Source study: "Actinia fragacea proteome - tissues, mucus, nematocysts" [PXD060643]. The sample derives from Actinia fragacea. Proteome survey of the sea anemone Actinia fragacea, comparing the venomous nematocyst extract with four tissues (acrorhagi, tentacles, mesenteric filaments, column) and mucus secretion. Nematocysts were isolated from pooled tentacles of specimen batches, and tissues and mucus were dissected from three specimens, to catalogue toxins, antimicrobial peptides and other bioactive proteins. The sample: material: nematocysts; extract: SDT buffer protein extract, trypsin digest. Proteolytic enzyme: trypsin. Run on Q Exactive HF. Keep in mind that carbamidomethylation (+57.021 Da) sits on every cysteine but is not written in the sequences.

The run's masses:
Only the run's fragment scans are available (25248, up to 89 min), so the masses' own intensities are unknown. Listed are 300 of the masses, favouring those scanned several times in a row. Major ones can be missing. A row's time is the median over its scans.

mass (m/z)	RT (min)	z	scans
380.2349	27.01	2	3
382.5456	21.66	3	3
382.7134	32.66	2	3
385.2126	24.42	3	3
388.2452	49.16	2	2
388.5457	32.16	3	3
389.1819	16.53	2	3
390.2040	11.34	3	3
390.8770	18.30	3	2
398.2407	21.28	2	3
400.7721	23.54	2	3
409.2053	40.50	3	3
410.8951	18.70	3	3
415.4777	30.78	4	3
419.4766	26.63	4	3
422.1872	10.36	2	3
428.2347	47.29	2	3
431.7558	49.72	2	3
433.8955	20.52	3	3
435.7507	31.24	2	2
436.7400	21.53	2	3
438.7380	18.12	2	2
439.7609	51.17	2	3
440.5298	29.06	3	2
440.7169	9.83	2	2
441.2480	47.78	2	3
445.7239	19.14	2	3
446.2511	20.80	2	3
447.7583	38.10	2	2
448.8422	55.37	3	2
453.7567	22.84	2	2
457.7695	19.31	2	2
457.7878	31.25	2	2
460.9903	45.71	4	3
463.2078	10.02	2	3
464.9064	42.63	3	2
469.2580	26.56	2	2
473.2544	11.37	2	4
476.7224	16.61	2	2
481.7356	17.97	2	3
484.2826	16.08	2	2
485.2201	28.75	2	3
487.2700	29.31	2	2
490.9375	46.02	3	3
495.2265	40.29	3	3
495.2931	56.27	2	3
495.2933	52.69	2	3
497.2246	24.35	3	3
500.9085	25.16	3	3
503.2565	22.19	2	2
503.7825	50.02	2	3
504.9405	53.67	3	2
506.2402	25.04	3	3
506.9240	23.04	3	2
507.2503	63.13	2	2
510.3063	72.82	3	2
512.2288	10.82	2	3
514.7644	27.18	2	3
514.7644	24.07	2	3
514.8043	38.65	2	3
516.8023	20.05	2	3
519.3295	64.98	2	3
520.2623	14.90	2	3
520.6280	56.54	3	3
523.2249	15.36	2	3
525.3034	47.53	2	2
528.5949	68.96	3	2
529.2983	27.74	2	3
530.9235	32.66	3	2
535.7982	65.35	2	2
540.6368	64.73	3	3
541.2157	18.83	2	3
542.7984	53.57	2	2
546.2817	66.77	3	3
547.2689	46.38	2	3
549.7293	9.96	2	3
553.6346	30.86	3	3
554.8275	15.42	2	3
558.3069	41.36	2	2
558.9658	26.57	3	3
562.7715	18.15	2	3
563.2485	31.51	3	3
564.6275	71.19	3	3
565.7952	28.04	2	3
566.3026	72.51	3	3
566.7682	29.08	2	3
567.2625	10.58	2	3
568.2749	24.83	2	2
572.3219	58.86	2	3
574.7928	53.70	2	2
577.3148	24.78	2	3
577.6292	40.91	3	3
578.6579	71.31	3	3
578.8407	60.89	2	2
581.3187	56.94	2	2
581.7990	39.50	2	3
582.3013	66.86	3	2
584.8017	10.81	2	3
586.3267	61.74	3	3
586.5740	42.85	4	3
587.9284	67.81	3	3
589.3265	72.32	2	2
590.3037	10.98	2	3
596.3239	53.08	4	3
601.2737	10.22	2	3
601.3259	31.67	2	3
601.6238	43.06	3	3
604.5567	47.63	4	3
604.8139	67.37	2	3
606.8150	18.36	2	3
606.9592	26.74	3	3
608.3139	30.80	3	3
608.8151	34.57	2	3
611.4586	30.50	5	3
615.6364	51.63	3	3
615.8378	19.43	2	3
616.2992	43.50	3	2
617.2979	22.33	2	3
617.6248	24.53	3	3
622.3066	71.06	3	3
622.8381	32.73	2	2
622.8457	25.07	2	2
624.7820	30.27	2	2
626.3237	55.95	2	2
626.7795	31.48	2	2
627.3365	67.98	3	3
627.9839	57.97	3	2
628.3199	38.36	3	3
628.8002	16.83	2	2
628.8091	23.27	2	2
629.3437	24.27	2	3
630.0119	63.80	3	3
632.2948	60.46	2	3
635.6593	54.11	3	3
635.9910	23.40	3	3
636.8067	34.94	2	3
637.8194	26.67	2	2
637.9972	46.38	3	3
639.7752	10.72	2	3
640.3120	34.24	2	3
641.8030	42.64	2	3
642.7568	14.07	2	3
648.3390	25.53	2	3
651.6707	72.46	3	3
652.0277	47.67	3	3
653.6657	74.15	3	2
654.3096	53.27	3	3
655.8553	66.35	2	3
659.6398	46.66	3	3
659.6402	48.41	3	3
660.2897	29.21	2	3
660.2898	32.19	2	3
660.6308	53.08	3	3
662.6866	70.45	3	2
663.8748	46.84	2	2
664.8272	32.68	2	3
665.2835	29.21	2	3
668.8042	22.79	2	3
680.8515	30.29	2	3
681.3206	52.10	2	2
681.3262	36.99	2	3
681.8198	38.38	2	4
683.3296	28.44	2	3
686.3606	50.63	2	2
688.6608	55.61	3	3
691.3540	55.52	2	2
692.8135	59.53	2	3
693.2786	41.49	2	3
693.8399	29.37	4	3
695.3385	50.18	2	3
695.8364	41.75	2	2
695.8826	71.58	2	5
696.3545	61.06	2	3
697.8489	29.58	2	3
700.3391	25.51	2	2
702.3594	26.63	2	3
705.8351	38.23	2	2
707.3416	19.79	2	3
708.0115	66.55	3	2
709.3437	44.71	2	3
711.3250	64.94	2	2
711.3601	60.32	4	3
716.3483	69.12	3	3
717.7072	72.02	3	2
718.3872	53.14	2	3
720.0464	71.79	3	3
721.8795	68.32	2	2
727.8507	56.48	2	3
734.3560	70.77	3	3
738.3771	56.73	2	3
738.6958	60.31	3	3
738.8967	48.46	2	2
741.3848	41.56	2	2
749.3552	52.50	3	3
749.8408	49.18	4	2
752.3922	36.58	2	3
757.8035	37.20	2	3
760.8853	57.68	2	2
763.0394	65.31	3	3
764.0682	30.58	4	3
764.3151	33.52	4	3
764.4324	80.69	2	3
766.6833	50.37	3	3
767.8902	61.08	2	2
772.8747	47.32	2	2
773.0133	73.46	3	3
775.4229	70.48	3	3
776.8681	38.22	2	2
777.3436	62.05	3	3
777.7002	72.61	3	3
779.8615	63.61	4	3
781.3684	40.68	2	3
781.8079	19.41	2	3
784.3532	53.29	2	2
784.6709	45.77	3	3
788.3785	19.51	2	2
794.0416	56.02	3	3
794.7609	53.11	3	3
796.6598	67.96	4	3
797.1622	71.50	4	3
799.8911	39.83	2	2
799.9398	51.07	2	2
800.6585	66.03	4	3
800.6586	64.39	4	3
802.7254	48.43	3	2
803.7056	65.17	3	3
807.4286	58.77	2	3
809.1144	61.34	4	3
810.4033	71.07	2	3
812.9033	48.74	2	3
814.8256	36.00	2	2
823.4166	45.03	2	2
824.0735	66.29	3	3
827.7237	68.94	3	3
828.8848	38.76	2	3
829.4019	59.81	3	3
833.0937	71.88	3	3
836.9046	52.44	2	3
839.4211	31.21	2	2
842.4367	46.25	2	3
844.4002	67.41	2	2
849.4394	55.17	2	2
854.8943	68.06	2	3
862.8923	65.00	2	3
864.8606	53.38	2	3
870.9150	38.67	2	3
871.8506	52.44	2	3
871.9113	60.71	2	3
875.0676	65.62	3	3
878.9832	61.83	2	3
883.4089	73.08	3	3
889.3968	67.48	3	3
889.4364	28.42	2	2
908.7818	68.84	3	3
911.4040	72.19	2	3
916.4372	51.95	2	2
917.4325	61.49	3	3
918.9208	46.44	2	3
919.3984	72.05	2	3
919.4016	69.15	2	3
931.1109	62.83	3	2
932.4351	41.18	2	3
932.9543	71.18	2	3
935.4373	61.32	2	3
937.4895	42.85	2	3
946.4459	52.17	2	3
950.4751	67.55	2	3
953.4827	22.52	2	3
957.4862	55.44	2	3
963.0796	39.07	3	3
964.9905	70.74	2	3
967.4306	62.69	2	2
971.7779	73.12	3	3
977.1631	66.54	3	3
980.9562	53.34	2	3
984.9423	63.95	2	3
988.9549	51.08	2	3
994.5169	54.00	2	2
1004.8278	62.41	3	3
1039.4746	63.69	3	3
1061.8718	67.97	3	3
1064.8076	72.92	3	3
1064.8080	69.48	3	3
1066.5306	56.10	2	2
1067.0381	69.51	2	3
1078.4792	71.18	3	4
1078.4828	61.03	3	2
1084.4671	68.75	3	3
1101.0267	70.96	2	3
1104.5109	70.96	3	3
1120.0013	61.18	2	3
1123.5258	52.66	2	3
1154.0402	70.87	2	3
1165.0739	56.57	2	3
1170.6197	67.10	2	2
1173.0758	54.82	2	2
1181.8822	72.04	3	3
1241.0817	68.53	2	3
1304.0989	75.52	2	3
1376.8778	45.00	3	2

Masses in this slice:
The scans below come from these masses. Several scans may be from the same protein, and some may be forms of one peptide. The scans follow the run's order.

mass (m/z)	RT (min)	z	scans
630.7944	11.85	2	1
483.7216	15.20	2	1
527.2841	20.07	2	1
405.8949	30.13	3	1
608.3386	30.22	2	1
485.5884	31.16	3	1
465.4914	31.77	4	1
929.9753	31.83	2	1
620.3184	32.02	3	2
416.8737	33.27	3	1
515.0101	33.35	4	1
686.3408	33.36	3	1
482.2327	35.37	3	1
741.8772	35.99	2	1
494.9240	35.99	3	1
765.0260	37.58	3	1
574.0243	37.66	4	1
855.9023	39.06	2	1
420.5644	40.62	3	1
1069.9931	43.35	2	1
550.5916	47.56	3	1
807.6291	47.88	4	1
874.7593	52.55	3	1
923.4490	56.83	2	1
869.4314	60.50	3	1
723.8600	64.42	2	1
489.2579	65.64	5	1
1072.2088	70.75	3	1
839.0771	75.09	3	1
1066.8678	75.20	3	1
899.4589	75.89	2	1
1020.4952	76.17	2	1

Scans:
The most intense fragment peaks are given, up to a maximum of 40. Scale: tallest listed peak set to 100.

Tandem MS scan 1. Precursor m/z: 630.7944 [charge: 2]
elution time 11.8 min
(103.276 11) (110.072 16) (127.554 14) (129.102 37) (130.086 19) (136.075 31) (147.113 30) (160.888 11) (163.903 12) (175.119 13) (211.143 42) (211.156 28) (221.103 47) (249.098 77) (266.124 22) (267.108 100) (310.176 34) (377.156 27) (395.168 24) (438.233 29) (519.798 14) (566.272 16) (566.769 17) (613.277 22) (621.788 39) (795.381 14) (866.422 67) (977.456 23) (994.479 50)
Peptide matches:
1. EHQAEVD[+14.0157]GAYK [55%]
2. EHQAE[+14.0157]VDGAYK [35%]
Protein: Spectrin beta chain (LOC116290061, A0A6P8HCV3, Actinia tenebrosa)
Annotation for the leading candidate: imm. H = 110.07, y1-H2O = 129.10, y1-NH3 = 130.09, imm. Y = 136.08, y1 = 147.11, b2-H2O = 249.10, int(HQ) = 266.12, b2 = 267.11, y2 = 310.18, b3-H2O = 377.16, b3 = 395.17, y4 = 438.23, y10 2+ = 566.27, y10 2+ 13C = 566.77, prec-H2O 2+ = 621.79, y7 = 795.38, y8 = 866.42, y9-NH3 = 977.46, y9 = 994.48

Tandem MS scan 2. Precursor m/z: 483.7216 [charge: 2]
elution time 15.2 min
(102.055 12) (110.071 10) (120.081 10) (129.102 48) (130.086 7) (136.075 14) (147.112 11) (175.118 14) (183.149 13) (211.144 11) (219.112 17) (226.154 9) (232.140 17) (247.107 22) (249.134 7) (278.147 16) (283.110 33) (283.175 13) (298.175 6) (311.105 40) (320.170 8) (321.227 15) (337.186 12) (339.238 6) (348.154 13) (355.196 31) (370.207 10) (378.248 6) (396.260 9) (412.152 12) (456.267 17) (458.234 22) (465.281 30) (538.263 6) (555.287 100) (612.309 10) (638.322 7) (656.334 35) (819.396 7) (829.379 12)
Peptide matches:
1. M[+15.9949]YTPPEGR [99%]
Protein: Spectrin beta chain (LOC116290061, A0A6P8HCV3, Actinia tenebrosa)
Annotation: imm. E = 102.06, imm. Y = 136.08, y1 = 175.12, y2 = 232.14, b2-CH4SO = 247.11, y5 2+ = 278.15, a2 = 283.11, b2 = 311.11, b3-CH4SO = 348.15, b3 = 412.15, y4 = 458.23, y5-NH3 = 538.26, y5 = 555.29, y6-H2O = 638.32, y6 = 656.33, y7 = 819.40

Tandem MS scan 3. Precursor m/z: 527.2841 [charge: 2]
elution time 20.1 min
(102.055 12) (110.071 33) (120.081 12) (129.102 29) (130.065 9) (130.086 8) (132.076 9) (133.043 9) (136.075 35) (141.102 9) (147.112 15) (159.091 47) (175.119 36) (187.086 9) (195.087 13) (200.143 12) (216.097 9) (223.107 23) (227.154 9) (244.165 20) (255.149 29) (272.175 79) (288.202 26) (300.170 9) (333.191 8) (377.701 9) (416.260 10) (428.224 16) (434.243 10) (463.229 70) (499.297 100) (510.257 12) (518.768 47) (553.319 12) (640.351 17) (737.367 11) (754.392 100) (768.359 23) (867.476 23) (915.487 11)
Peptide matches:
1. WINSHLQR [99%]
Protein: Spectrin beta chain (LOC116290061, A0A6P8HCV3, Actinia tenebrosa)
Annotation: imm. H = 110.07, imm. W = 159.09, y1 = 175.12, a2 = 272.18, b2 = 300.17, y6 2+ = 377.70, y3 = 416.26, y7 2+ = 434.24, prec-NH3 2+ = 518.77, y4 = 553.32, y5 = 640.35, y6-NH3 = 737.37, y6 = 754.39, y7 = 867.48

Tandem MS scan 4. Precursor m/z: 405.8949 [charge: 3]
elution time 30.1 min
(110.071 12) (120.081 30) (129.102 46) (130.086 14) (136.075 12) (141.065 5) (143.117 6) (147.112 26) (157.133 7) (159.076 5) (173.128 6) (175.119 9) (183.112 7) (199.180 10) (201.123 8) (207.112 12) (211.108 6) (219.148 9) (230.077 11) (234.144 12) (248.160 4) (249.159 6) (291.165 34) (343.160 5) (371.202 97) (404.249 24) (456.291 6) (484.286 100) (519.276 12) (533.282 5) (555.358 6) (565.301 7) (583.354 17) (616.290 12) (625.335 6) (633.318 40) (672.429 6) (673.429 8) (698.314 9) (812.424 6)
Peptide matches:
1. RVDLVNDLGSK [99%]
Protein: Spectrin beta chain (LOC116290061, A0A6P8HCV3, Actinia tenebrosa)
Annotation: b2-NH3 2+ = 120.08, y1-H2O = 129.10, y1-NH3 = 130.09, y1 = 147.11, int(ND) = 230.08, y2 = 234.14, y3 = 291.17, int(NDL) = 343.16, b3 = 371.20, y4 = 404.25, a4 = 456.29, b4 = 484.29, y5 = 519.28, a5 = 555.36, b5 = 583.35, y6-NH3 = 616.29, y6 = 633.32, b7 = 812.42

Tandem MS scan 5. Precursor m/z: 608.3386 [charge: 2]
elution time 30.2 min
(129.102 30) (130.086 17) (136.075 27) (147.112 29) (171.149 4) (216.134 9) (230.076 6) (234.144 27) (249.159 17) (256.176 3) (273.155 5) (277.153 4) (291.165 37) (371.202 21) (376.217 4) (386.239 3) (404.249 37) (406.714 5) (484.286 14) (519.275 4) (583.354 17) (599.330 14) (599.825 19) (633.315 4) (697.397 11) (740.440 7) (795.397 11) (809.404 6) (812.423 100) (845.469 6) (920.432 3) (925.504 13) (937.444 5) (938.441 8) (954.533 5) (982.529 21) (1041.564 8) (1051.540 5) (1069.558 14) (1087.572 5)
Same neutral mass as scan 4, at another charge and at about the same time. The peaks in common include scan 4's b5, b7, y1, y2, y3, y4, y5 and y6.
Peptide matches:
1. RVDLVNDLGSK [99%]
Protein: Spectrin beta chain (LOC116290061, A0A6P8HCV3, Actinia tenebrosa)
Annotation: y1-H2O = 129.10, y1-NH3 = 130.09, y1 = 147.11, y2-H2O = 216.13, int(ND) = 230.08, y2 = 234.14, b2 = 256.18, y3-H2O = 273.16, y3 = 291.17, b3 = 371.20, y4-H2O = 386.24, y4 = 404.25, b7 2+ = 406.71, b4 = 484.29, y5 = 519.28, b5 = 583.35, prec-H2O 2+ = 599.33, prec-NH3 2+ = 599.83, y6 = 633.32, b6 = 697.40, b7-NH3 = 795.40, b7 = 812.42, y8 = 845.47, b8 = 925.50, a9 = 954.53, b9 = 982.53, a10 = 1041.56, b10-H2O = 1051.54, b10 = 1069.56

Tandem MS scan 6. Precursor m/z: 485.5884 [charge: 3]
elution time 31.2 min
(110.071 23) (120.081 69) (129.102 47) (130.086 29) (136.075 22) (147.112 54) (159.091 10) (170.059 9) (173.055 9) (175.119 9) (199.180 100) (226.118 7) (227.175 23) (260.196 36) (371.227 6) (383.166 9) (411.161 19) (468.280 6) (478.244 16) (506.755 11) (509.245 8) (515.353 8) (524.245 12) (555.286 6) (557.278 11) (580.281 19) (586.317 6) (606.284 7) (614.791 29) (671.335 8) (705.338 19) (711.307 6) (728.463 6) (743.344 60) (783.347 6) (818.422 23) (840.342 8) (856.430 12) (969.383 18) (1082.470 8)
Peptide matches:
1. LIDTGHINSDEIK [99%]
Protein: Spectrin beta chain (LOC116290061, A0A6P8HCV3, Actinia tenebrosa)
Annotation: imm. H = 110.07, y1-H2O = 129.10, y1-NH3 = 130.09, y1 = 147.11, a2 = 199.18, b2 = 227.18, y2 = 260.20, y3-H2O = 371.23, int(DTGH) = 411.16, y8 2+ = 478.24, y9 2+ = 506.76, y10 2+ = 557.28, y11-NH3 2+ = 606.28, y11 2+ = 614.79, y12 2+ = 671.34, y6 = 705.34, y7 = 818.42

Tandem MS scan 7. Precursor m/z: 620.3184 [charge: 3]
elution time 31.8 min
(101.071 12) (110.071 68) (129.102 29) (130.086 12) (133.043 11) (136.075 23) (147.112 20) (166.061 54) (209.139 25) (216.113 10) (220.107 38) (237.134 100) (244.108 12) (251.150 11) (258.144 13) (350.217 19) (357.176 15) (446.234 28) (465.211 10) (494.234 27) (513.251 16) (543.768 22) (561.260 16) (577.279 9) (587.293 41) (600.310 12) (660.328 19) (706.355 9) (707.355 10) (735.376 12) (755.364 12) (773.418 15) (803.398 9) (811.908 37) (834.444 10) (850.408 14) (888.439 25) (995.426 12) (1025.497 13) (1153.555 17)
Peptide matches:
1. VHLENIGAHDIVDGNQK [99%]
Protein: Spectrin beta chain (LOC116290061, A0A6P8HCV3, Actinia tenebrosa)
Annotation: imm. Q = 101.07, imm. H = 110.07, y1-H2O = 129.10, y1-NH3 = 130.09, y1 = 147.11, a2 = 209.14, b2 = 237.13, int(HL) = 251.15, y2-NH3 = 258.14, b3 = 350.22, int(LEN) = 357.18, y4 = 446.23, int(HLEN) = 494.23, y9 2+ = 513.25, b10 2+ = 543.77, y5 = 561.26, y11 2+ = 577.28, y16 3+ = 587.29, b11 2+ = 600.31, y6 = 660.33, b13 2+ = 707.36, y14 2+ = 755.36, y7 = 773.42, y15-NH3 2+ = 803.40, y15 2+ = 811.91, b8 = 834.44, y8 = 888.44, y9 = 1025.50, y11 = 1153.56

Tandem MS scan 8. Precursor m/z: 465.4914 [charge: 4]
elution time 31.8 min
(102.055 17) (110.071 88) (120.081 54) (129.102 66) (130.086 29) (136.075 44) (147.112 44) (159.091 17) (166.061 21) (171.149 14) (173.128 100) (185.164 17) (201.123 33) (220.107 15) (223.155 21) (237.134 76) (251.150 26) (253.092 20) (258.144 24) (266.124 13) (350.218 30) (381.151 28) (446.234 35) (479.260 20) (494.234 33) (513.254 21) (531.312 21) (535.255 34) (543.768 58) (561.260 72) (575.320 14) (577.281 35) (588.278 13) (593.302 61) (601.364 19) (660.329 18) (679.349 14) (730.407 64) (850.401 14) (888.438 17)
The same neutral mass as scan 7, at another charge and at about the same time. Shared peaks include scan 7's b10 2+, y1, y4, y5, y6, y8, y9 2+ and y11 2+.
Peptide matches:
1. VHLENIGAHDIVDGNQK [99%]
Protein: Spectrin beta chain (LOC116290061, A0A6P8HCV3, Actinia tenebrosa)
Annotation: imm. E = 102.06, imm. H = 110.07, y1-H2O = 129.10, y1-NH3 = 130.09, y1 = 147.11, int(HL-CO) = 223.16, b2 = 237.13, int(HL) = 251.15, int(HD) = 253.09, y2-NH3 = 258.14, int(GAH) = 266.12, b3 = 350.22, int(GAHD) = 381.15, y4 = 446.23, b4 = 479.26, int(HLEN) = 494.23, y9 2+ = 513.25, b10-NH3 2+ = 535.26, b10 2+ = 543.77, y5 = 561.26, y11 2+ = 577.28, b5 = 593.30, y6 = 660.33, y8 = 888.44

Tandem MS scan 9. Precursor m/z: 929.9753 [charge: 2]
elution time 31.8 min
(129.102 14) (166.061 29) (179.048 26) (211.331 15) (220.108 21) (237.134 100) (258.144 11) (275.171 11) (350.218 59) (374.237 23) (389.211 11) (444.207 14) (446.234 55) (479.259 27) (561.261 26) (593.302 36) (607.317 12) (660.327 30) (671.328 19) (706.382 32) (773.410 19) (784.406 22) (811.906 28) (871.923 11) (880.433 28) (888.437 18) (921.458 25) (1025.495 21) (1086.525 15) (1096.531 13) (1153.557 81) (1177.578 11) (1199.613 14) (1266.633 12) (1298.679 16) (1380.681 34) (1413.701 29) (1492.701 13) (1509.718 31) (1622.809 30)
Same neutral mass as scan 8, in a different charge state and at about the same time. Recurring here: that scan's b2, b3, b4, b5, y4, y5, y6 and y8.
Peptide matches:
1. VHLENIGAHDIVDGNQK [99%]
Protein: Spectrin beta chain (LOC116290061, A0A6P8HCV3, Actinia tenebrosa)
Annotation: y1-H2O = 129.10, b2 = 237.13, y2-NH3 = 258.14, y2 = 275.17, b3 = 350.22, y3 = 389.21, y4 = 446.23, b4 = 479.26, y5 = 561.26, b5 = 593.30, y6 = 660.33, b6 = 706.38, y7 = 773.41, y15 2+ = 811.91, y16-NH3 2+ = 871.92, y16 2+ = 880.43, y8 = 888.44, prec-NH3 2+ = 921.46, y9 = 1025.50, b10 = 1086.53, y10 = 1096.53, y11 = 1153.56, b11 = 1199.61, y12 = 1266.63, b12 = 1298.68, y13 = 1380.68, b13 = 1413.70, y14-NH3 = 1492.70, y14 = 1509.72, y15 = 1622.81

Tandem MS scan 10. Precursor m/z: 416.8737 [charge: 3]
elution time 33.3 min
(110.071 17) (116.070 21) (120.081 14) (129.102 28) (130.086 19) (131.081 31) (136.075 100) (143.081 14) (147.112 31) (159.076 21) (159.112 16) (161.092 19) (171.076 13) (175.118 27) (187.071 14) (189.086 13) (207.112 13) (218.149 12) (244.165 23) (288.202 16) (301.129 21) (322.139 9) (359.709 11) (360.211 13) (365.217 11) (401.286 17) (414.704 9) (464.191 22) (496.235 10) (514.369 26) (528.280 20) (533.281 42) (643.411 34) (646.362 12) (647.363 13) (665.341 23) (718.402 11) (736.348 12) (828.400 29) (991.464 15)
Peptide matches:
1. VSAYYHYFAK [99%]
Protein: Spectrin beta chain (LOC116290061, A0A6P8HCV3, Actinia tenebrosa)
Annotation: imm. H = 110.07, imm. F = 120.08, y1-H2O = 129.10, y1-NH3 = 130.09, imm. Y = 136.08, y1 = 147.11, a2 = 159.11, y2 = 218.15, int(SAY) = 322.14, y3 = 365.22, y6 2+ = 414.70, int(YYH) = 464.19, y7 2+ = 496.24, y4 = 528.28, y5 = 665.34, y6 = 828.40, y7 = 991.46

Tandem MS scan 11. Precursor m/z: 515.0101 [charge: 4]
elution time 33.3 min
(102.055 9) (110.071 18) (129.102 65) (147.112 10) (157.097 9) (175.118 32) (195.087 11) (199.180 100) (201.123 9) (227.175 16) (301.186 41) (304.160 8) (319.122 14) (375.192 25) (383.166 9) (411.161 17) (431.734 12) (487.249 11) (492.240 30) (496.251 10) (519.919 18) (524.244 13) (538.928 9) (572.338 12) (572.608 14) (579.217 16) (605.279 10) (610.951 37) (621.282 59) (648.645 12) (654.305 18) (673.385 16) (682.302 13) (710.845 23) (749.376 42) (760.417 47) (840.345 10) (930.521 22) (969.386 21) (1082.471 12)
Peptide matches:
1. LIDTGHINSDEIKETTDR [99%]
Protein: Spectrin beta chain (LOC116290061, A0A6P8HCV3, Actinia tenebrosa)
Annotation: imm. E = 102.06, imm. H = 110.07, y1 = 175.12, int(GH) = 195.09, a2 = 199.18, b2 = 227.18, y6 2+ = 375.19, int(DTGH) = 411.16, y7 2+ = 431.73, y8-H2O 2+ = 487.25, y4 = 492.24, y8 2+ = 496.25, y13 3+ = 519.92, y14 3+ = 538.93, y15 3+ = 572.61, y16 3+ = 610.95, y5 = 621.28, y17 3+ = 648.65, y11 2+ = 654.31, y12 2+ = 710.85, y6 = 749.38

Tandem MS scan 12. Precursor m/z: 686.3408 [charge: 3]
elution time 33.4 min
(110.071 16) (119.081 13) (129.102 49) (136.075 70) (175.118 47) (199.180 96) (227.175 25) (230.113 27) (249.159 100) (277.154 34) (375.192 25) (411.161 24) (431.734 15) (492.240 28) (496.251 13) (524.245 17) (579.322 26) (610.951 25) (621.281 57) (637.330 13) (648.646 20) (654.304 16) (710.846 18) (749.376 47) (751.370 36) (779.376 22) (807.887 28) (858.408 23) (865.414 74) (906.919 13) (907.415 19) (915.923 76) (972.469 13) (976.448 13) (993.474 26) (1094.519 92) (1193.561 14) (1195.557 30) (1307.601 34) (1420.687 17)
Same neutral mass as scan 11, at another charge and at about the same time. Shared peaks include scan 11's y6, y6 2+, y7 2+, y8 2+, y11 2+, y12 2+, y16 3+ and y17 3+.
Peptide matches:
1. LIDTGHINSDEIKETTDR [99%]
Protein: Spectrin beta chain (LOC116290061, A0A6P8HCV3, Actinia tenebrosa)
Annotation: imm. H = 110.07, y1 = 175.12, a2 = 199.18, b2 = 227.18, y6 2+ = 375.19, int(DTGH) = 411.16, y7 2+ = 431.73, y4 = 492.24, y8 2+ = 496.25, y16 3+ = 610.95, y5 = 621.28, b6 = 637.33, y17 3+ = 648.65, y11 2+ = 654.30, y12 2+ = 710.85, y6 = 749.38, y13 2+ = 779.38, y14 2+ = 807.89, y15 2+ = 858.41, y16-H2O 2+ = 906.92, y16-NH3 2+ = 907.42, y16 2+ = 915.92, y17 2+ = 972.47, y10 = 1193.56, b11 = 1195.56, y11 = 1307.60, y12 = 1420.69

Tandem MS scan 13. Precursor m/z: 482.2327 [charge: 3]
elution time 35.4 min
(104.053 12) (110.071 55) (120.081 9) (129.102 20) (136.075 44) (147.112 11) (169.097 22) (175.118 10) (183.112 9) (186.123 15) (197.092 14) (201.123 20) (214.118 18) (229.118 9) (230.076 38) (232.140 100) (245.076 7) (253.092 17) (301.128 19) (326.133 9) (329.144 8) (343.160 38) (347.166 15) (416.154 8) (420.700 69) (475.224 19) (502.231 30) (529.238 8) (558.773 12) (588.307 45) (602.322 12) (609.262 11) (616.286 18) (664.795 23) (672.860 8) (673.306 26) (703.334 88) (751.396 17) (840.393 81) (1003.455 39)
Peptide matches:
1. VNDLYHDLQDGR [99%]
Protein: Spectrin beta chain (LOC116290061, A0A6P8HCV3, Actinia tenebrosa)
Annotation: imm. H = 110.07, imm. Y = 136.08, y1 = 175.12, a2 = 186.12, b2-NH3 = 197.09, int(DL-CO) = 201.12, b2 = 214.12, int(DL) = 229.12, int(ND) = 230.08, y2 = 232.14, int(HD) = 253.09, int(YH) = 301.13, b3 = 329.14, int(NDL) = 343.16, y3 = 347.17, int(YHD) = 416.15, y7 2+ = 420.70, y4 = 475.22, y8 2+ = 502.23, int(DLYH) = 529.24, y9 2+ = 558.77, y5 = 588.31, y10 2+ = 616.29, y11-NH3 2+ = 664.80, y11 2+ = 673.31, y6 = 703.33, y7 = 840.39, y8 = 1003.46

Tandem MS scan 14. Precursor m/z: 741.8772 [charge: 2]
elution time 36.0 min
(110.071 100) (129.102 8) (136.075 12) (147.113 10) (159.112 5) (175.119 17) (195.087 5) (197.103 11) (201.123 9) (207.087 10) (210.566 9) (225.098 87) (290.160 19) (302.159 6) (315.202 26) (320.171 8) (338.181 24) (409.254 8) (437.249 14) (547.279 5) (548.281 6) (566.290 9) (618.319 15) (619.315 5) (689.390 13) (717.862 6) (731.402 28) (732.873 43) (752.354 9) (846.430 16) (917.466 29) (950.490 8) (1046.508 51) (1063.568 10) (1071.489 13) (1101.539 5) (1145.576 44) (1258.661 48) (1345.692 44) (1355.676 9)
Peptide matches:
1. HSLVEADIAATAER [90%]
Protein: Spectrin beta chain (LOC116290061, A0A6P8HCV3, Actinia tenebrosa)
Annotation: imm. H = 110.07, y1 = 175.12, a2 = 197.10, int(SL) = 201.12, b2-H2O = 207.09, b2 = 225.10, b3-H2O = 320.17, b3 = 338.18, a4 = 409.25, b4 = 437.25, y5 = 547.28, b5-H2O = 548.28, b5 = 566.29, y6 = 618.32, b6-H2O = 619.32, y7 = 731.40, prec-H2O 2+ = 732.87, b7 = 752.35, y8 = 846.43, y9 = 917.47, y10 = 1046.51, y11 = 1145.58, y12 = 1258.66, y13 = 1345.69

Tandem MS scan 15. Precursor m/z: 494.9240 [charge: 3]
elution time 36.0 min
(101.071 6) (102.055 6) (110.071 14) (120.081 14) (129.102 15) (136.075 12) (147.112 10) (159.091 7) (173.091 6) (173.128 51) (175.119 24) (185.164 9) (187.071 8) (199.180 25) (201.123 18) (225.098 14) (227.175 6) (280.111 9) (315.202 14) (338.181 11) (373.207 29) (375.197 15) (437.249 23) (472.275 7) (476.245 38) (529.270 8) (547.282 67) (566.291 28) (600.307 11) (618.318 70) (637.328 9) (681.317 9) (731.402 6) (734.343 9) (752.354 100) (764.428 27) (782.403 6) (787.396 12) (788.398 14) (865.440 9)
The same neutral mass as scan 14, in a different charge state and at about the same time. Shared peaks include that scan's b3, b4, b5, b7, y1, y5, y6 and y7.
Peptide matches:
1. HSLVEADIAATAER [99%]
Protein: Spectrin beta chain (LOC116290061, A0A6P8HCV3, Actinia tenebrosa)
Annotation: imm. E = 102.06, imm. H = 110.07, int(AT) = 173.09, int(SL-CO) = 173.13, y1 = 175.12, int(AD) = 187.07, int(SL) = 201.12, b2 = 225.10, b3 = 338.18, y3 = 375.20, b4 = 437.25, y4 = 476.25, y5-H2O = 529.27, y5 = 547.28, b5 = 566.29, y6-H2O = 600.31, y6 = 618.32, b6 = 637.33, y7 = 731.40, b7-H2O = 734.34, b7 = 752.35, b8 = 865.44

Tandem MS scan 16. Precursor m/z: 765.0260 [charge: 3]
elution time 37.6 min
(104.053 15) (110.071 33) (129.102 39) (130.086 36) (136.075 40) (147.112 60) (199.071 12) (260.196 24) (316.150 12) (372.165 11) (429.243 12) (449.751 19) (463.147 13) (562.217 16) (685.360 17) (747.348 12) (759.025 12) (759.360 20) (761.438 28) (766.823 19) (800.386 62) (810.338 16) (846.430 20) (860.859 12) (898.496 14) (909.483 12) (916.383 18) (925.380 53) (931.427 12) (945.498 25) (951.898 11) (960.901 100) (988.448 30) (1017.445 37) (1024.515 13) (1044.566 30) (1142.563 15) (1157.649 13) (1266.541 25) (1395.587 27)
Peptide matches:
1. RVVTNDDMGYDEHSTEALIK [90%]
Protein: Spectrin beta chain (LOC116290061, A0A6P8HCV3, Actinia tenebrosa)
Annotation: imm. M = 104.05, imm. H = 110.07, y1-H2O = 129.10, y1-NH3 = 130.09, imm. Y = 136.08, y1 = 147.11, y2 = 260.20, y8 2+ = 449.75, b6 = 685.36, y13 2+ = 747.35, prec-H2O 3+ = 759.03, prec-H2O 3+ 13C = 759.36, y7 = 761.44, b13 2+ = 766.82, b7 = 800.39, b14 2+ = 810.34, b15 2+ = 860.86, y8 = 898.50, b16-H2O 2+ = 916.38, b16 2+ = 925.38, b8 = 931.43, b17-H2O 2+ = 951.90, b17 2+ = 960.90, b9 = 988.45, b18 2+ = 1017.45, y10 = 1142.56, b11 = 1266.54, b12 = 1395.59

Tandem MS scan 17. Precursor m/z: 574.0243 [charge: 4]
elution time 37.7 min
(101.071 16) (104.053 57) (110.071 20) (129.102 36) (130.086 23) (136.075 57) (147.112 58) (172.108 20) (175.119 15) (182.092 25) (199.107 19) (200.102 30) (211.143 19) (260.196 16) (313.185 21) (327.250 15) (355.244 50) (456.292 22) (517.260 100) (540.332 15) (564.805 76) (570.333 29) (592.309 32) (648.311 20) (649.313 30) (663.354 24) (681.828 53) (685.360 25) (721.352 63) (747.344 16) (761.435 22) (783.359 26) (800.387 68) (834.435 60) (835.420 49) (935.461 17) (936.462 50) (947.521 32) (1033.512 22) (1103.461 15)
Same neutral mass as scan 16, in a different charge state and at about the same time. The peaks in common include scan 16's b6, b7, y1, y2, y7 and y13 2+.
Peptide matches:
1. RVVTNDDMGYDEHSTEALIK [90%]
Protein: Spectrin beta chain (LOC116290061, A0A6P8HCV3, Actinia tenebrosa)
Annotation: imm. M = 104.05, imm. H = 110.07, y1-H2O = 129.10, y1-NH3 = 130.09, imm. Y = 136.08, y1 = 147.11, y2 = 260.20, a3 = 327.25, b3 = 355.24, b4 = 456.29, b5 = 570.33, y12 2+ = 681.83, b6 = 685.36, y13 2+ = 747.34, y7 = 761.44, b7-NH3 = 783.36, b7 = 800.39

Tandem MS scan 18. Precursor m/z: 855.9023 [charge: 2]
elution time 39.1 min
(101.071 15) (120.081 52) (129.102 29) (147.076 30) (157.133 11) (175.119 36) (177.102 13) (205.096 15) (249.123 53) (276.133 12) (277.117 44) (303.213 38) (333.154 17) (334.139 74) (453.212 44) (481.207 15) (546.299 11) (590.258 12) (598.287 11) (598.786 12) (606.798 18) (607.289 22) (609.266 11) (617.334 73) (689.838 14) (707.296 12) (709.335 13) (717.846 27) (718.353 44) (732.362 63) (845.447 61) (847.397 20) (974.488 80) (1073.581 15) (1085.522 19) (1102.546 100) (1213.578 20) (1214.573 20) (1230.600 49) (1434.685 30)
Peptide matches:
1. FEGFQQELDANEKR [90%]
Protein: Spectrin beta chain (LOC116290061, A0A6P8HCV3, Actinia tenebrosa)
Annotation: imm. Q = 101.07, imm. F = 120.08, y1 = 175.12, int(GF-CO) = 177.10, int(GF) = 205.10, a2 = 249.12, int(FQ) = 276.13, b2 = 277.12, y2 = 303.21, int(GFQ) = 333.15, b3 = 334.14, a4 = 453.21, b4 = 481.21, y4 = 546.30, y10-H2O 2+ = 606.80, y10-NH3 2+ = 607.29, b5 = 609.27, y5 = 617.33, y12-NH3 2+ = 709.34, y12 2+ = 717.85, y12 2+ 13C = 718.35, y6 = 732.36, y7 = 845.45, prec-NH3 2+ = 847.40, y8 = 974.49, y9-NH3 = 1085.52, y9 = 1102.55, y10-NH3 = 1213.58, y10-NH3 13C = 1214.57, y10 = 1230.60, y12 = 1434.69

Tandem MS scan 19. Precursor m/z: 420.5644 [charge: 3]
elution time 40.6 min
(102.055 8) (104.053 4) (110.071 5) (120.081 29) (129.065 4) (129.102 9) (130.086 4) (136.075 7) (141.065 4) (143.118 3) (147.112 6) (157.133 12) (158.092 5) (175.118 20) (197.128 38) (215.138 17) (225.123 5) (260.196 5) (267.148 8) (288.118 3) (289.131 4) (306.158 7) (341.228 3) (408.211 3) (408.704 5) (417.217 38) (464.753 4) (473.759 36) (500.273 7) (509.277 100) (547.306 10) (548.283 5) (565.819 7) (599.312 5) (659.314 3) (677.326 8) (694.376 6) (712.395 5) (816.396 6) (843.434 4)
Peptide matches:
1. ELAIREELMR [99%]
Protein: Spectrin beta chain (LOC116290061, A0A6P8HCV3, Actinia tenebrosa)
Annotation: a1 = 102.06, imm. M = 104.05, y1-NH3 = 158.09, y1 = 175.12, a2 = 215.14, b2-H2O = 225.12, y2-NH3 = 289.13, y2 = 306.16, int(AIR) = 341.23, y6-H2O 2+ = 408.21, y6-NH3 2+ = 408.70, y6 2+ = 417.22, y7-H2O 2+ = 464.75, y7 2+ = 473.76, y8-H2O 2+ = 500.27, y8 2+ = 509.28, y4 = 548.28, y9 2+ = 565.82, y5-H2O = 659.31, y5 = 677.33, b6 = 712.40, y6-NH3 = 816.40

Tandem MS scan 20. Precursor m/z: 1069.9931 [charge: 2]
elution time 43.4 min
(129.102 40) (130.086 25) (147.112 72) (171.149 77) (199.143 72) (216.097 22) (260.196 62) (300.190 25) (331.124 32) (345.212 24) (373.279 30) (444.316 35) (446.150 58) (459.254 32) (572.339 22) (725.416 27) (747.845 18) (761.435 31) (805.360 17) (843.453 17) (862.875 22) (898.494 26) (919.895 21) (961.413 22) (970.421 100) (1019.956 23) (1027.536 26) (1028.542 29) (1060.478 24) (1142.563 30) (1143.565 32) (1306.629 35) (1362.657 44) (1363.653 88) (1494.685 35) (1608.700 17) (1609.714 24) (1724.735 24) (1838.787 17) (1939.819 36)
Peptide matches:
1. VVTN[+0.9840]DDMGYDEHSTEALIK selected as M+1 [90%]
Protein: Spectrin beta chain (LOC116290061, A0A6P8HCV3, Actinia tenebrosa)
Annotation: y1-H2O = 129.10, y1-NH3 = 130.09, y1 = 147.11, a2 = 171.15, b2 = 199.14, y2 = 260.20, b3 = 300.19, y3 = 373.28, y4 = 444.32, y7 = 761.44, y8 = 898.49, y16 2+ = 919.90, y17-H2O 2+ = 961.41, y17 2+ = 970.42, y18 2+ = 1019.96, y9 = 1027.54, y9 13C = 1028.54, prec-H2O 2+ = 1060.48, y10 = 1142.56, y10 13C = 1143.57, y12 = 1362.66, y12 13C = 1363.65, y14 = 1608.70, y14 13C = 1609.71, y16 = 1838.79, y17 = 1939.82

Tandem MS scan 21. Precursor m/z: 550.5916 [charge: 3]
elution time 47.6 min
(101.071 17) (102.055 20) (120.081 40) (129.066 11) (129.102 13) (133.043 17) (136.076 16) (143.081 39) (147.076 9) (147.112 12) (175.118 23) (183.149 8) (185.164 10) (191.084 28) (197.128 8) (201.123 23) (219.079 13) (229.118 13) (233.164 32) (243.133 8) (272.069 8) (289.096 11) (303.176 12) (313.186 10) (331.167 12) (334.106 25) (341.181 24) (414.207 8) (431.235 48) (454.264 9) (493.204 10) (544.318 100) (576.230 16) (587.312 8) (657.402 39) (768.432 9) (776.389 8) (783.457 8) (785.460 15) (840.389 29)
Peptide matches:
1. SMDLEECQIIQQR [99%]
Protein: Spectrin beta chain (LOC116290061, A0A6P8HCV3, Actinia tenebrosa)
Annotation: imm. Q = 101.07, imm. E = 102.06, imm. C(cam) = 133.04, y1 = 175.12, a2 = 191.08, int(DL-CO) = 201.12, b2 = 219.08, int(DL) = 229.12, int(LE) = 243.13, int(CQ) = 289.10, y2 = 303.18, b3 = 334.11, y3-NH3 = 414.21, y3 = 431.24, y4 = 544.32, b5 = 576.23, y5 = 657.40, y6-NH3 = 768.43, y6 = 785.46

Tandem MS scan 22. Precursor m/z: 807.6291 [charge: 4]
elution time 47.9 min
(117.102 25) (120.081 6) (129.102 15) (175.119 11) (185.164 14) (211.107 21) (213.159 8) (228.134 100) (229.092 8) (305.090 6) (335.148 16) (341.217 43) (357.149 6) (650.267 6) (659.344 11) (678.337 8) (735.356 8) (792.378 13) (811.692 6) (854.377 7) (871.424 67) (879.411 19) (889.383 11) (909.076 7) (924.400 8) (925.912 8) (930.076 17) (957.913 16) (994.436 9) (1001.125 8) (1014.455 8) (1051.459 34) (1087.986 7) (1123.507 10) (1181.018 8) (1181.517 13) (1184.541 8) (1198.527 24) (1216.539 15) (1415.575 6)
Peptide matches:
1. VQLVNN[+0.9840]QAEAFLHADMSDENKPDENQIR selected as M+1 [20%]
2. VQLVN[+0.9840]NQAEAFLHADMSDENKPDENQIR selected as M+1 [20%]
3. VQLVNNQAEAFLHADMSDEN[+0.9840]KPDENQIR selected as M+1 [15%]
Protein: Spectrin beta chain (LOC116290061, A0A6P8HCV3, Actinia tenebrosa), if the peptide is right
Annotation for the leading candidate: imm. F = 120.08, y1 = 175.12, int(LV-CO) = 185.16, b2-NH3 = 211.11, int(LV) = 213.16, b2 = 228.13, b3 = 341.22, y5 = 659.34, y7 = 871.42

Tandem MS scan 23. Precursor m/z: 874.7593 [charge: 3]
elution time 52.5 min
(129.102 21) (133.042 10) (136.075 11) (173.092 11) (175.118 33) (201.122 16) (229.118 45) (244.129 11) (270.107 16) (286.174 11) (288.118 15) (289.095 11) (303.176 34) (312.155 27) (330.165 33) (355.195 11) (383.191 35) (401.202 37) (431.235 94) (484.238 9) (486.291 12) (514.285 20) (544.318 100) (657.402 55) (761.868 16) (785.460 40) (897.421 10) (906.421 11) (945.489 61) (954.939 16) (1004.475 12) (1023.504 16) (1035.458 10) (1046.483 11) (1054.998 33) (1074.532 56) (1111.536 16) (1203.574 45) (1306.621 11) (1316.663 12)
Against scan 21, this peptide measures about 972.50 Da heavier. Recurring here: that scan's y1, y2, y3, y4, y5 and y6. Shifted by that mass: scan 21's b3 to 1306.62 (b12 here).
Peptide matches:
1. LDTALTVDKSM[+15.9949]DLEECQIIQQR [99%]
Protein: Spectrin beta chain (LOC116290061, A0A6P8HCV3, Actinia tenebrosa)
Annotation: imm. C(cam) = 133.04, int(TA) = 173.09, y1 = 175.12, a2 = 201.12, b2 = 229.12, int(DK) = 244.13, int(DTA-H2O) = 270.11, int(TAL) = 286.17, int(DTA) = 288.12, int(CQ) = 289.10, y2 = 303.18, b3-H2O = 312.16, b3 = 330.17, b4-H2O = 383.19, b4 = 401.20, y3 = 431.24, a5 = 486.29, b5 = 514.29, y4 = 544.32, y5 = 657.40, y6 = 785.46, y14 2+ = 897.42, y7 = 945.49, y15 2+ = 954.94, y16 2+ = 1004.48, y17-NH3 2+ = 1046.48, y17 2+ = 1055.00, y8 = 1074.53, y18 2+ = 1111.54, y9 = 1203.57, b12 = 1306.62, y10 = 1316.66

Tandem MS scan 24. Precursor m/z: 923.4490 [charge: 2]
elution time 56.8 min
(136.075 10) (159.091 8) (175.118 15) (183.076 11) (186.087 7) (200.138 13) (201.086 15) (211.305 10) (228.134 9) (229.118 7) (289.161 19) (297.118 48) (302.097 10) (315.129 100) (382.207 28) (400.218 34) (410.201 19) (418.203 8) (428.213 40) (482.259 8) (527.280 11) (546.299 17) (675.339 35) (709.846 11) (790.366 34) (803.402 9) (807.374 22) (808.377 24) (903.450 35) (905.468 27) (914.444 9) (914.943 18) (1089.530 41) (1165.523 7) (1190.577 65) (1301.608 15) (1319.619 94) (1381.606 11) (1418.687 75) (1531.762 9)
Peptide matches:
1. EANIVETWIDEKENR [99%]
Protein: Spectrin beta chain (LOC116290061, A0A6P8HCV3, Actinia tenebrosa)
Annotation: imm. W = 159.09, y1 = 175.12, b2-H2O = 183.08, int(AN) = 186.09, int(NI-CO) = 200.14, b2 = 201.09, int(NI) = 228.13, int(VE) = 229.12, y2 = 289.16, b3-H2O = 297.12, b3 = 315.13, a4 = 400.22, b4-H2O = 410.20, y3 = 418.20, b4 = 428.21, b5 = 527.28, y4 = 546.30, y5 = 675.34, y11 2+ = 709.85, y6 = 790.37, y7 = 903.45, prec-H2O 2+ = 914.44, prec-NH3 2+ = 914.94, y8 = 1089.53, y9 = 1190.58, y10-H2O = 1301.61, y10 = 1319.62, y11 = 1418.69, y12 = 1531.76

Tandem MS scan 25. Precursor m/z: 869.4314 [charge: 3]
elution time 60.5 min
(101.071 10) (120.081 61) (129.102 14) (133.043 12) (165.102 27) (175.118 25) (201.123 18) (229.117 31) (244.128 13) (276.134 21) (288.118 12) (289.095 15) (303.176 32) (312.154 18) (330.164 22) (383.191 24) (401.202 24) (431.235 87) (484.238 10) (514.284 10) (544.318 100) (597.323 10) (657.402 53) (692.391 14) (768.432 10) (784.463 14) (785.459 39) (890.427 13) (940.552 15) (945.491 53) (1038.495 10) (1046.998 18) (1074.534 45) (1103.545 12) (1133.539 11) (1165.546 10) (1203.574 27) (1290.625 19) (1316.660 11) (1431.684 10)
Against scan 23, the neutral mass is about 15.98 Da lighter. Recurring here: scan 23's y3, y4, y5, y6, y7, y8, y9 and y10. Moved by the same mass, divided by the ion's charge: that scan's b12 to 1290.63, y17 2+ to 1047.00, y18 2+ to 1103.55.
Peptide matches:
1. LDTALTVDKSMDLEECQIIQQR [99%]
Protein: Spectrin beta chain (LOC116290061, A0A6P8HCV3, Actinia tenebrosa)
Annotation: imm. Q = 101.07, imm. C(cam) = 133.04, y1 = 175.12, a2 = 201.12, b2 = 229.12, int(DK) = 244.13, int(DTA) = 288.12, int(CQ) = 289.10, y2 = 303.18, b3-H2O = 312.15, b3 = 330.16, b4-H2O = 383.19, b4 = 401.20, y3 = 431.24, b5 = 514.28, y4 = 544.32, b6-H2O = 597.32, y5 = 657.40, y6-NH3 = 768.43, y6 = 785.46, y7 = 945.49, y17-NH3 2+ = 1038.50, y17 2+ = 1047.00, y8 = 1074.53, y18 2+ = 1103.55, y9 = 1203.57, b12 = 1290.63, y10 = 1316.66, y11 = 1431.68

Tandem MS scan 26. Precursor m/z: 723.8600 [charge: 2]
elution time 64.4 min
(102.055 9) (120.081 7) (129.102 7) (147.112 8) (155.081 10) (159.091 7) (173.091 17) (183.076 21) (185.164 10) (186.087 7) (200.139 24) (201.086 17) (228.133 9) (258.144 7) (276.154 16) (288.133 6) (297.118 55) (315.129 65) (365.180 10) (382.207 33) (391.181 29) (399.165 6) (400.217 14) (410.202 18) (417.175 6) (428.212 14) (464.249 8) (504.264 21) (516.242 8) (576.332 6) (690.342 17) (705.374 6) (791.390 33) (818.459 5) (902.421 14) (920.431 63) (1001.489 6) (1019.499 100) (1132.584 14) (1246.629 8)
Against scan 24, this peptide measures about 399.18 Da lighter. Shared peaks include that scan's b2, b3 and b4. Shifted by that mass: that scan's y5 to 276.15 (y2 here), y6 to 391.18 (y3 here), y7 to 504.26 (y4 here), y8 to 690.34 (y5 here), y9 to 791.39 (y6 here).
Peptide matches:
1. EANIVETWIDEK [99%]
Protein: Spectrin beta chain (LOC116290061, A0A6P8HCV3, Actinia tenebrosa)
Annotation: a1 = 102.06, y1-H2O = 129.10, y1 = 147.11, imm. W = 159.09, a2 = 173.09, b2-H2O = 183.08, int(AN) = 186.09, int(NI-CO) = 200.14, b2 = 201.09, int(NI) = 228.13, y2-H2O = 258.14, y2 = 276.15, int(TW) = 288.13, b3-H2O = 297.12, b3 = 315.13, y3 = 391.18, int(ETW-H2O) = 399.17, a4 = 400.22, b4-H2O = 410.20, int(ETW) = 417.18, b4 = 428.21, y4 = 504.26, int(VETW) = 516.24, y5 = 690.34, y6 = 791.39, y7-H2O = 902.42, y7 = 920.43, y8-H2O = 1001.49, y8 = 1019.50, y9 = 1132.58, y10 = 1246.63

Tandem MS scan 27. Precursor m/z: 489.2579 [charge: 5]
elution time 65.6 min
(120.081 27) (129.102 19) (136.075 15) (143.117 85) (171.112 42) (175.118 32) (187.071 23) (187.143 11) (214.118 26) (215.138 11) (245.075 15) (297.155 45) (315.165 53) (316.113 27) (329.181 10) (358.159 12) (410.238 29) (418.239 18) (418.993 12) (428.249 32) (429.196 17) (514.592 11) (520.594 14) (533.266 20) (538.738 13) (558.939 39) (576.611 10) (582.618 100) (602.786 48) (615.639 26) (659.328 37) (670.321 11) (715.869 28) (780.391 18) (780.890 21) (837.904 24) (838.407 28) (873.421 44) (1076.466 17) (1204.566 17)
Peptide matches:
1. VNTLVAVADELIKENYHDKDR [99%]
Protein: Spectrin beta chain (LOC116290061, A0A6P8HCV3, Actinia tenebrosa)
Annotation: imm. Y = 136.08, int(VA-CO) = 143.12, int(VA) = 171.11, y1 = 175.12, int(AD) = 187.07, int(TL-CO) = 187.14, b2 = 214.12, int(TL) = 215.14, int(DE) = 245.08, b3-H2O = 297.16, b3 = 315.17, int(ADE) = 316.11, int(NTL) = 329.18, int(DEL) = 358.16, b4-H2O = 410.24, y3 = 418.24, b4 = 428.25, int(ADEL) = 429.20, y12 3+ = 520.59, y4 = 533.27, y8 2+ = 538.74, y13 3+ = 558.94, y14 3+ = 582.62, y9 2+ = 602.79, y15 3+ = 615.64, y10 2+ = 659.33, y5 = 670.32, y11 2+ = 715.87, y12 2+ = 780.39, y12 2+ 13C = 780.89, y13 2+ = 837.90, y13 2+ 13C = 838.41, y14 2+ = 873.42, y8 = 1076.47, y9 = 1204.57

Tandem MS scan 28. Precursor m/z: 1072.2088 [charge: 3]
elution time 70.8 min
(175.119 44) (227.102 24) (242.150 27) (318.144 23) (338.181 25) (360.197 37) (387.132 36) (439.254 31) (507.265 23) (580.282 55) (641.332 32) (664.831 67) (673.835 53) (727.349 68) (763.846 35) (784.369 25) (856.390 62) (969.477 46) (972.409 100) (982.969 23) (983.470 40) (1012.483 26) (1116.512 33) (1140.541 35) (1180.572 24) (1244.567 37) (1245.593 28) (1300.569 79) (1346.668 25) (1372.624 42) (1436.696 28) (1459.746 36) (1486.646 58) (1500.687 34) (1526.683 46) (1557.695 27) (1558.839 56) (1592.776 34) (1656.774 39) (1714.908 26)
Peptide matches:
1. IQTLADRDFANTLVGVQQQM[+15.9949]LEFNQYR [98%]
Protein: Spectrin beta chain (LOC116290061, A0A6P8HCV3, Actinia tenebrosa)
Annotation: y1 = 175.12, b2 = 242.15, y2 = 338.18, b4-NH3 = 439.25, y4 = 580.28, b12-H2O 2+ = 664.83, b12 2+ = 673.84, y5 = 727.35, y6 = 856.39, y7 = 969.48, y8 = 1116.51, y9-CH4SO = 1180.57, y9 = 1244.57, b12 = 1346.67, y10 = 1372.62, y24 2+ = 1436.70, b13 = 1459.75, y11 = 1500.69, y13-CH4SO = 1592.78, y13 = 1656.77, b16 = 1714.91

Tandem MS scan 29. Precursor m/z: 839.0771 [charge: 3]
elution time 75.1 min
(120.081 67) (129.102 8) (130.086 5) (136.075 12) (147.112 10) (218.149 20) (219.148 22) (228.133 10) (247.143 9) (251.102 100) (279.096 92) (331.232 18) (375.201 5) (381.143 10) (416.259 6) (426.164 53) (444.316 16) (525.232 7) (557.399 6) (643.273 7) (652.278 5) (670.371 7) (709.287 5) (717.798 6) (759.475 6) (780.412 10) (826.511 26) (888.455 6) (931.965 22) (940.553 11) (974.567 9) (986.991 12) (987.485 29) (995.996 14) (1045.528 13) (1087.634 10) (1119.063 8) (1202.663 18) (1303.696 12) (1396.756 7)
Peptide matches:
1. DYFVQSTDYGHDLNTAMILLAK [99%]
Protein: Spectrin beta chain (LOC116290061, A0A6P8HCV3, Actinia tenebrosa)
Annotation: imm. F = 120.08, y1-H2O = 129.10, y1-NH3 = 130.09, imm. Y = 136.08, y1 = 147.11, y2 = 218.15, int(FV-CO) = 219.15, int(VQ) = 228.13, int(FV) = 247.14, a2 = 251.10, b2 = 279.10, y3 = 331.23, int(FVQ) = 375.20, b3 = 426.16, y4 = 444.32, b4 = 525.23, y5 = 557.40, y12 2+ = 670.37, y7 = 759.48, y14 2+ = 780.41, y16 2+ = 888.46, y17 2+ = 931.97, y9 = 974.57, y18-H2O 2+ = 986.99, y18-NH3 2+ = 987.49, y18 2+ = 996.00, y19 2+ = 1045.53, y20 2+ = 1119.06, y13 = 1396.76

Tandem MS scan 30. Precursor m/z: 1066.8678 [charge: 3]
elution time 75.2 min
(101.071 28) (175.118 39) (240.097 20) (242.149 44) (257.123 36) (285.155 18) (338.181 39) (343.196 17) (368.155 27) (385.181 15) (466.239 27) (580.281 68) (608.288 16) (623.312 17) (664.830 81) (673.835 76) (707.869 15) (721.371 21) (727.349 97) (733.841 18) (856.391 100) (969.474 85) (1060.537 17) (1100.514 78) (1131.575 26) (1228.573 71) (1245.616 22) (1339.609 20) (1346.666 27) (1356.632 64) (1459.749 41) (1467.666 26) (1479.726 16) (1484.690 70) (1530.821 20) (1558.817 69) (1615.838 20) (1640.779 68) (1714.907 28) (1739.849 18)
Relative to scan 28, the neutral mass is about 16.02 Da lighter. The peaks in common include scan 28's b13, b16, y1, y2, y4, y5, y6 and y7. Shifted by that mass: scan 28's y11 to 1484.69, y13 to 1640.78.
Peptide matches:
1. IQTLADRDFANTLVGVQQQMLEFNQYR [99%]
Protein: Spectrin beta chain (LOC116290061, A0A6P8HCV3, Actinia tenebrosa)
Annotation: imm. Q = 101.07, y1 = 175.12, b2 = 242.15, int(QQ) = 257.12, int(GVQ) = 285.16, y2 = 338.18, b3 = 343.20, int(QQQ) = 385.18, y3 = 466.24, y4 = 580.28, b11 2+ = 623.31, b12-H2O 2+ = 664.83, b12 2+ = 673.84, b13-H2O 2+ = 721.37, y5 = 727.35, y11-H2O 2+ = 733.84, y6 = 856.39, y7 = 969.47, b9 = 1060.54, y8 = 1100.51, b10 = 1131.58, y9 = 1228.57, b11 = 1245.62, y10-NH3 = 1339.61, b12 = 1346.67, y10 = 1356.63, b13 = 1459.75, y11-NH3 = 1467.67, y11 = 1484.69, a14 = 1530.82, b14 = 1558.82, b15 = 1615.84, y13 = 1640.78, b16 = 1714.91, y14 = 1739.85

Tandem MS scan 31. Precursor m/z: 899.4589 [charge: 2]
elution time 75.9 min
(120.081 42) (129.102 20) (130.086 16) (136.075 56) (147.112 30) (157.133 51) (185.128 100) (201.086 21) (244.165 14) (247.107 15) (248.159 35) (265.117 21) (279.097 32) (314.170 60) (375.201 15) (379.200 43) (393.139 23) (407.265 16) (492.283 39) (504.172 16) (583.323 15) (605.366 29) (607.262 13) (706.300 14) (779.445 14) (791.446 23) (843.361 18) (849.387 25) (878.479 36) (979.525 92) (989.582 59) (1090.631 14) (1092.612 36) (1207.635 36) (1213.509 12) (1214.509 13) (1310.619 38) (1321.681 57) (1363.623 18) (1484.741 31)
Peptide matches:
1. IAEYNDITSWLLMTK [99%]
Protein: Spectrin beta chain (LOC116290061, A0A6P8HCV3, Actinia tenebrosa)
Annotation: y1-H2O = 129.10, y1-NH3 = 130.09, imm. Y = 136.08, y1 = 147.11, a2 = 157.13, b2 = 185.13, int(AE) = 201.09, y2 = 248.16, b3 = 314.17, y3 = 379.20, int(YND) = 393.14, y4 = 492.28, y5 = 605.37, b6 = 706.30, y6 = 791.45, y7 = 878.48, y8 = 979.53, y9 = 1092.61, y10 = 1207.64, y11 = 1321.68, y12 = 1484.74

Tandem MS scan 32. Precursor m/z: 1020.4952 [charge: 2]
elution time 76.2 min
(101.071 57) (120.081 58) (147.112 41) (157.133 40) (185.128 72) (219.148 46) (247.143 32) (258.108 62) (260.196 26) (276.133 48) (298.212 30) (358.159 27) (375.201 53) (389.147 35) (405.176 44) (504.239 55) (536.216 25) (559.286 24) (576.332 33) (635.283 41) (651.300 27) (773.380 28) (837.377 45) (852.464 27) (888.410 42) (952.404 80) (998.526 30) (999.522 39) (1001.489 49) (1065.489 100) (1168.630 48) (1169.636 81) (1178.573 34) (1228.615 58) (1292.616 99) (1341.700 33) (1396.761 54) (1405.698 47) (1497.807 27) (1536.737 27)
Peptide matches:
1. VFQEMINIIDWM[+15.9949]DEIK [99%]
Protein: Spectrin beta chain (LOC116290061, A0A6P8HCV3, Actinia tenebrosa)
Annotation: imm. Q = 101.07, imm. F = 120.08, y1 = 147.11, a2 = 219.15, b2 = 247.14, int(QE) = 258.11, y2 = 260.20, int(FQ) = 276.13, int(DEI) = 358.16, b3 = 375.20, int(QEM) = 389.15, int(FQE) = 405.18, b4 = 504.24, int(FQEM) = 536.22, b5 = 635.28, y5 = 651.30, y6-CH4SO = 773.38, y6 = 837.38, y14-H2O 2+ = 888.41, y7 = 952.40, y8-CH4SO = 1001.49, y8 = 1065.49, y9 = 1178.57, y10-CH4SO = 1228.62, y10 = 1292.62, y11-CH4SO = 1341.70, y11 = 1405.70

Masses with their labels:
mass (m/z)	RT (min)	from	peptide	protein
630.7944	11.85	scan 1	EHQAEVD[+14.0157]GAYK (site uncertain)	Spectrin beta chain (A0A6P8HCV3)
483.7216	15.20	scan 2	M[+15.9949]YTPPEGR	Spectrin beta chain (A0A6P8HCV3)
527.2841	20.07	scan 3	WINSHLQR	Spectrin beta chain (A0A6P8HCV3)
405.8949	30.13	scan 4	RVDLVNDLGSK	Spectrin beta chain (A0A6P8HCV3)
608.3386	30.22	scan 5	RVDLVNDLGSK	Spectrin beta chain (A0A6P8HCV3)
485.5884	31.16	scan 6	LIDTGHINSDEIK	Spectrin beta chain (A0A6P8HCV3)
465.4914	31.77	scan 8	VHLENIGAHDIVDGNQK	Spectrin beta chain (A0A6P8HCV3)
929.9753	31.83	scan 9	VHLENIGAHDIVDGNQK	Spectrin beta chain (A0A6P8HCV3)
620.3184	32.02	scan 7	VHLENIGAHDIVDGNQK	Spectrin beta chain (A0A6P8HCV3)
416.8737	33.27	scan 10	VSAYYHYFAK	Spectrin beta chain (A0A6P8HCV3)
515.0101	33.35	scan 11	LIDTGHINSDEIKETTDR	Spectrin beta chain (A0A6P8HCV3)
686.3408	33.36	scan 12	LIDTGHINSDEIKETTDR	Spectrin beta chain (A0A6P8HCV3)
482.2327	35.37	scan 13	VNDLYHDLQDGR	Spectrin beta chain (A0A6P8HCV3)
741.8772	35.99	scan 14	HSLVEADIAATAER	Spectrin beta chain (A0A6P8HCV3)
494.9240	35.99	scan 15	HSLVEADIAATAER	Spectrin beta chain (A0A6P8HCV3)
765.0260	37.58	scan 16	RVVTNDDMGYDEHSTEALIK	Spectrin beta chain (A0A6P8HCV3)
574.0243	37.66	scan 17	RVVTNDDMGYDEHSTEALIK	Spectrin beta chain (A0A6P8HCV3)
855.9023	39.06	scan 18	FEGFQQELDANEKR	Spectrin beta chain (A0A6P8HCV3)
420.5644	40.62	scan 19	ELAIREELMR	Spectrin beta chain (A0A6P8HCV3)
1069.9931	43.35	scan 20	VVTN[+0.9840]DDMGYDEHSTEALIK selected as M+1	Spectrin beta chain (A0A6P8HCV3)
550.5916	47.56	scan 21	SMDLEECQIIQQR	Spectrin beta chain (A0A6P8HCV3)
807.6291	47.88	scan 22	VQLVNN[+0.9840]QAEAFLHADMSDENKPDENQIR selected as M+1 (only a guess)	Spectrin beta chain (A0A6P8HCV3), if the peptide is right
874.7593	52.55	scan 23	LDTALTVDKSM[+15.9949]DLEECQIIQQR	Spectrin beta chain (A0A6P8HCV3)
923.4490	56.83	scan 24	EANIVETWIDEKENR	Spectrin beta chain (A0A6P8HCV3)
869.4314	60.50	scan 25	LDTALTVDKSMDLEECQIIQQR	Spectrin beta chain (A0A6P8HCV3)
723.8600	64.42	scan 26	EANIVETWIDEK	Spectrin beta chain (A0A6P8HCV3)
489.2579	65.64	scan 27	VNTLVAVADELIKENYHDKDR	Spectrin beta chain (A0A6P8HCV3)
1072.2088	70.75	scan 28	IQTLADRDFANTLVGVQQQM[+15.9949]LEFNQYR	Spectrin beta chain (A0A6P8HCV3)
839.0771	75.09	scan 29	DYFVQSTDYGHDLNTAMILLAK	Spectrin beta chain (A0A6P8HCV3)
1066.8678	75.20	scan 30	IQTLADRDFANTLVGVQQQMLEFNQYR	Spectrin beta chain (A0A6P8HCV3)
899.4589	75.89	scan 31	IAEYNDITSWLLMTK	Spectrin beta chain (A0A6P8HCV3)
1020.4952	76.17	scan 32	VFQEMINIIDWM[+15.9949]DEIK	Spectrin beta chain (A0A6P8HCV3)

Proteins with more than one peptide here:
- Scans 1, 2, 3, 4, 5, 6, 7, 8, 9, 10, 11, 12, 13, 14, 15, 16, 17, 18, 19, 20, 21, 23, 24, 25, 26, 27, 28, 29, 30, 31 and 32: 23 peptides of Spectrin beta chain (LOC116290061, A0A6P8HCV3, Actinia tenebrosa). These scans cover residues 101-108, 113-124, 166-182, 307-316, 359-385, 417-424, 444-453, 515-535, 570-585, 607-620, 649-659, 696-717, 788-822 and 895-973 of its 2363 residues. Scan 22 may belong here too.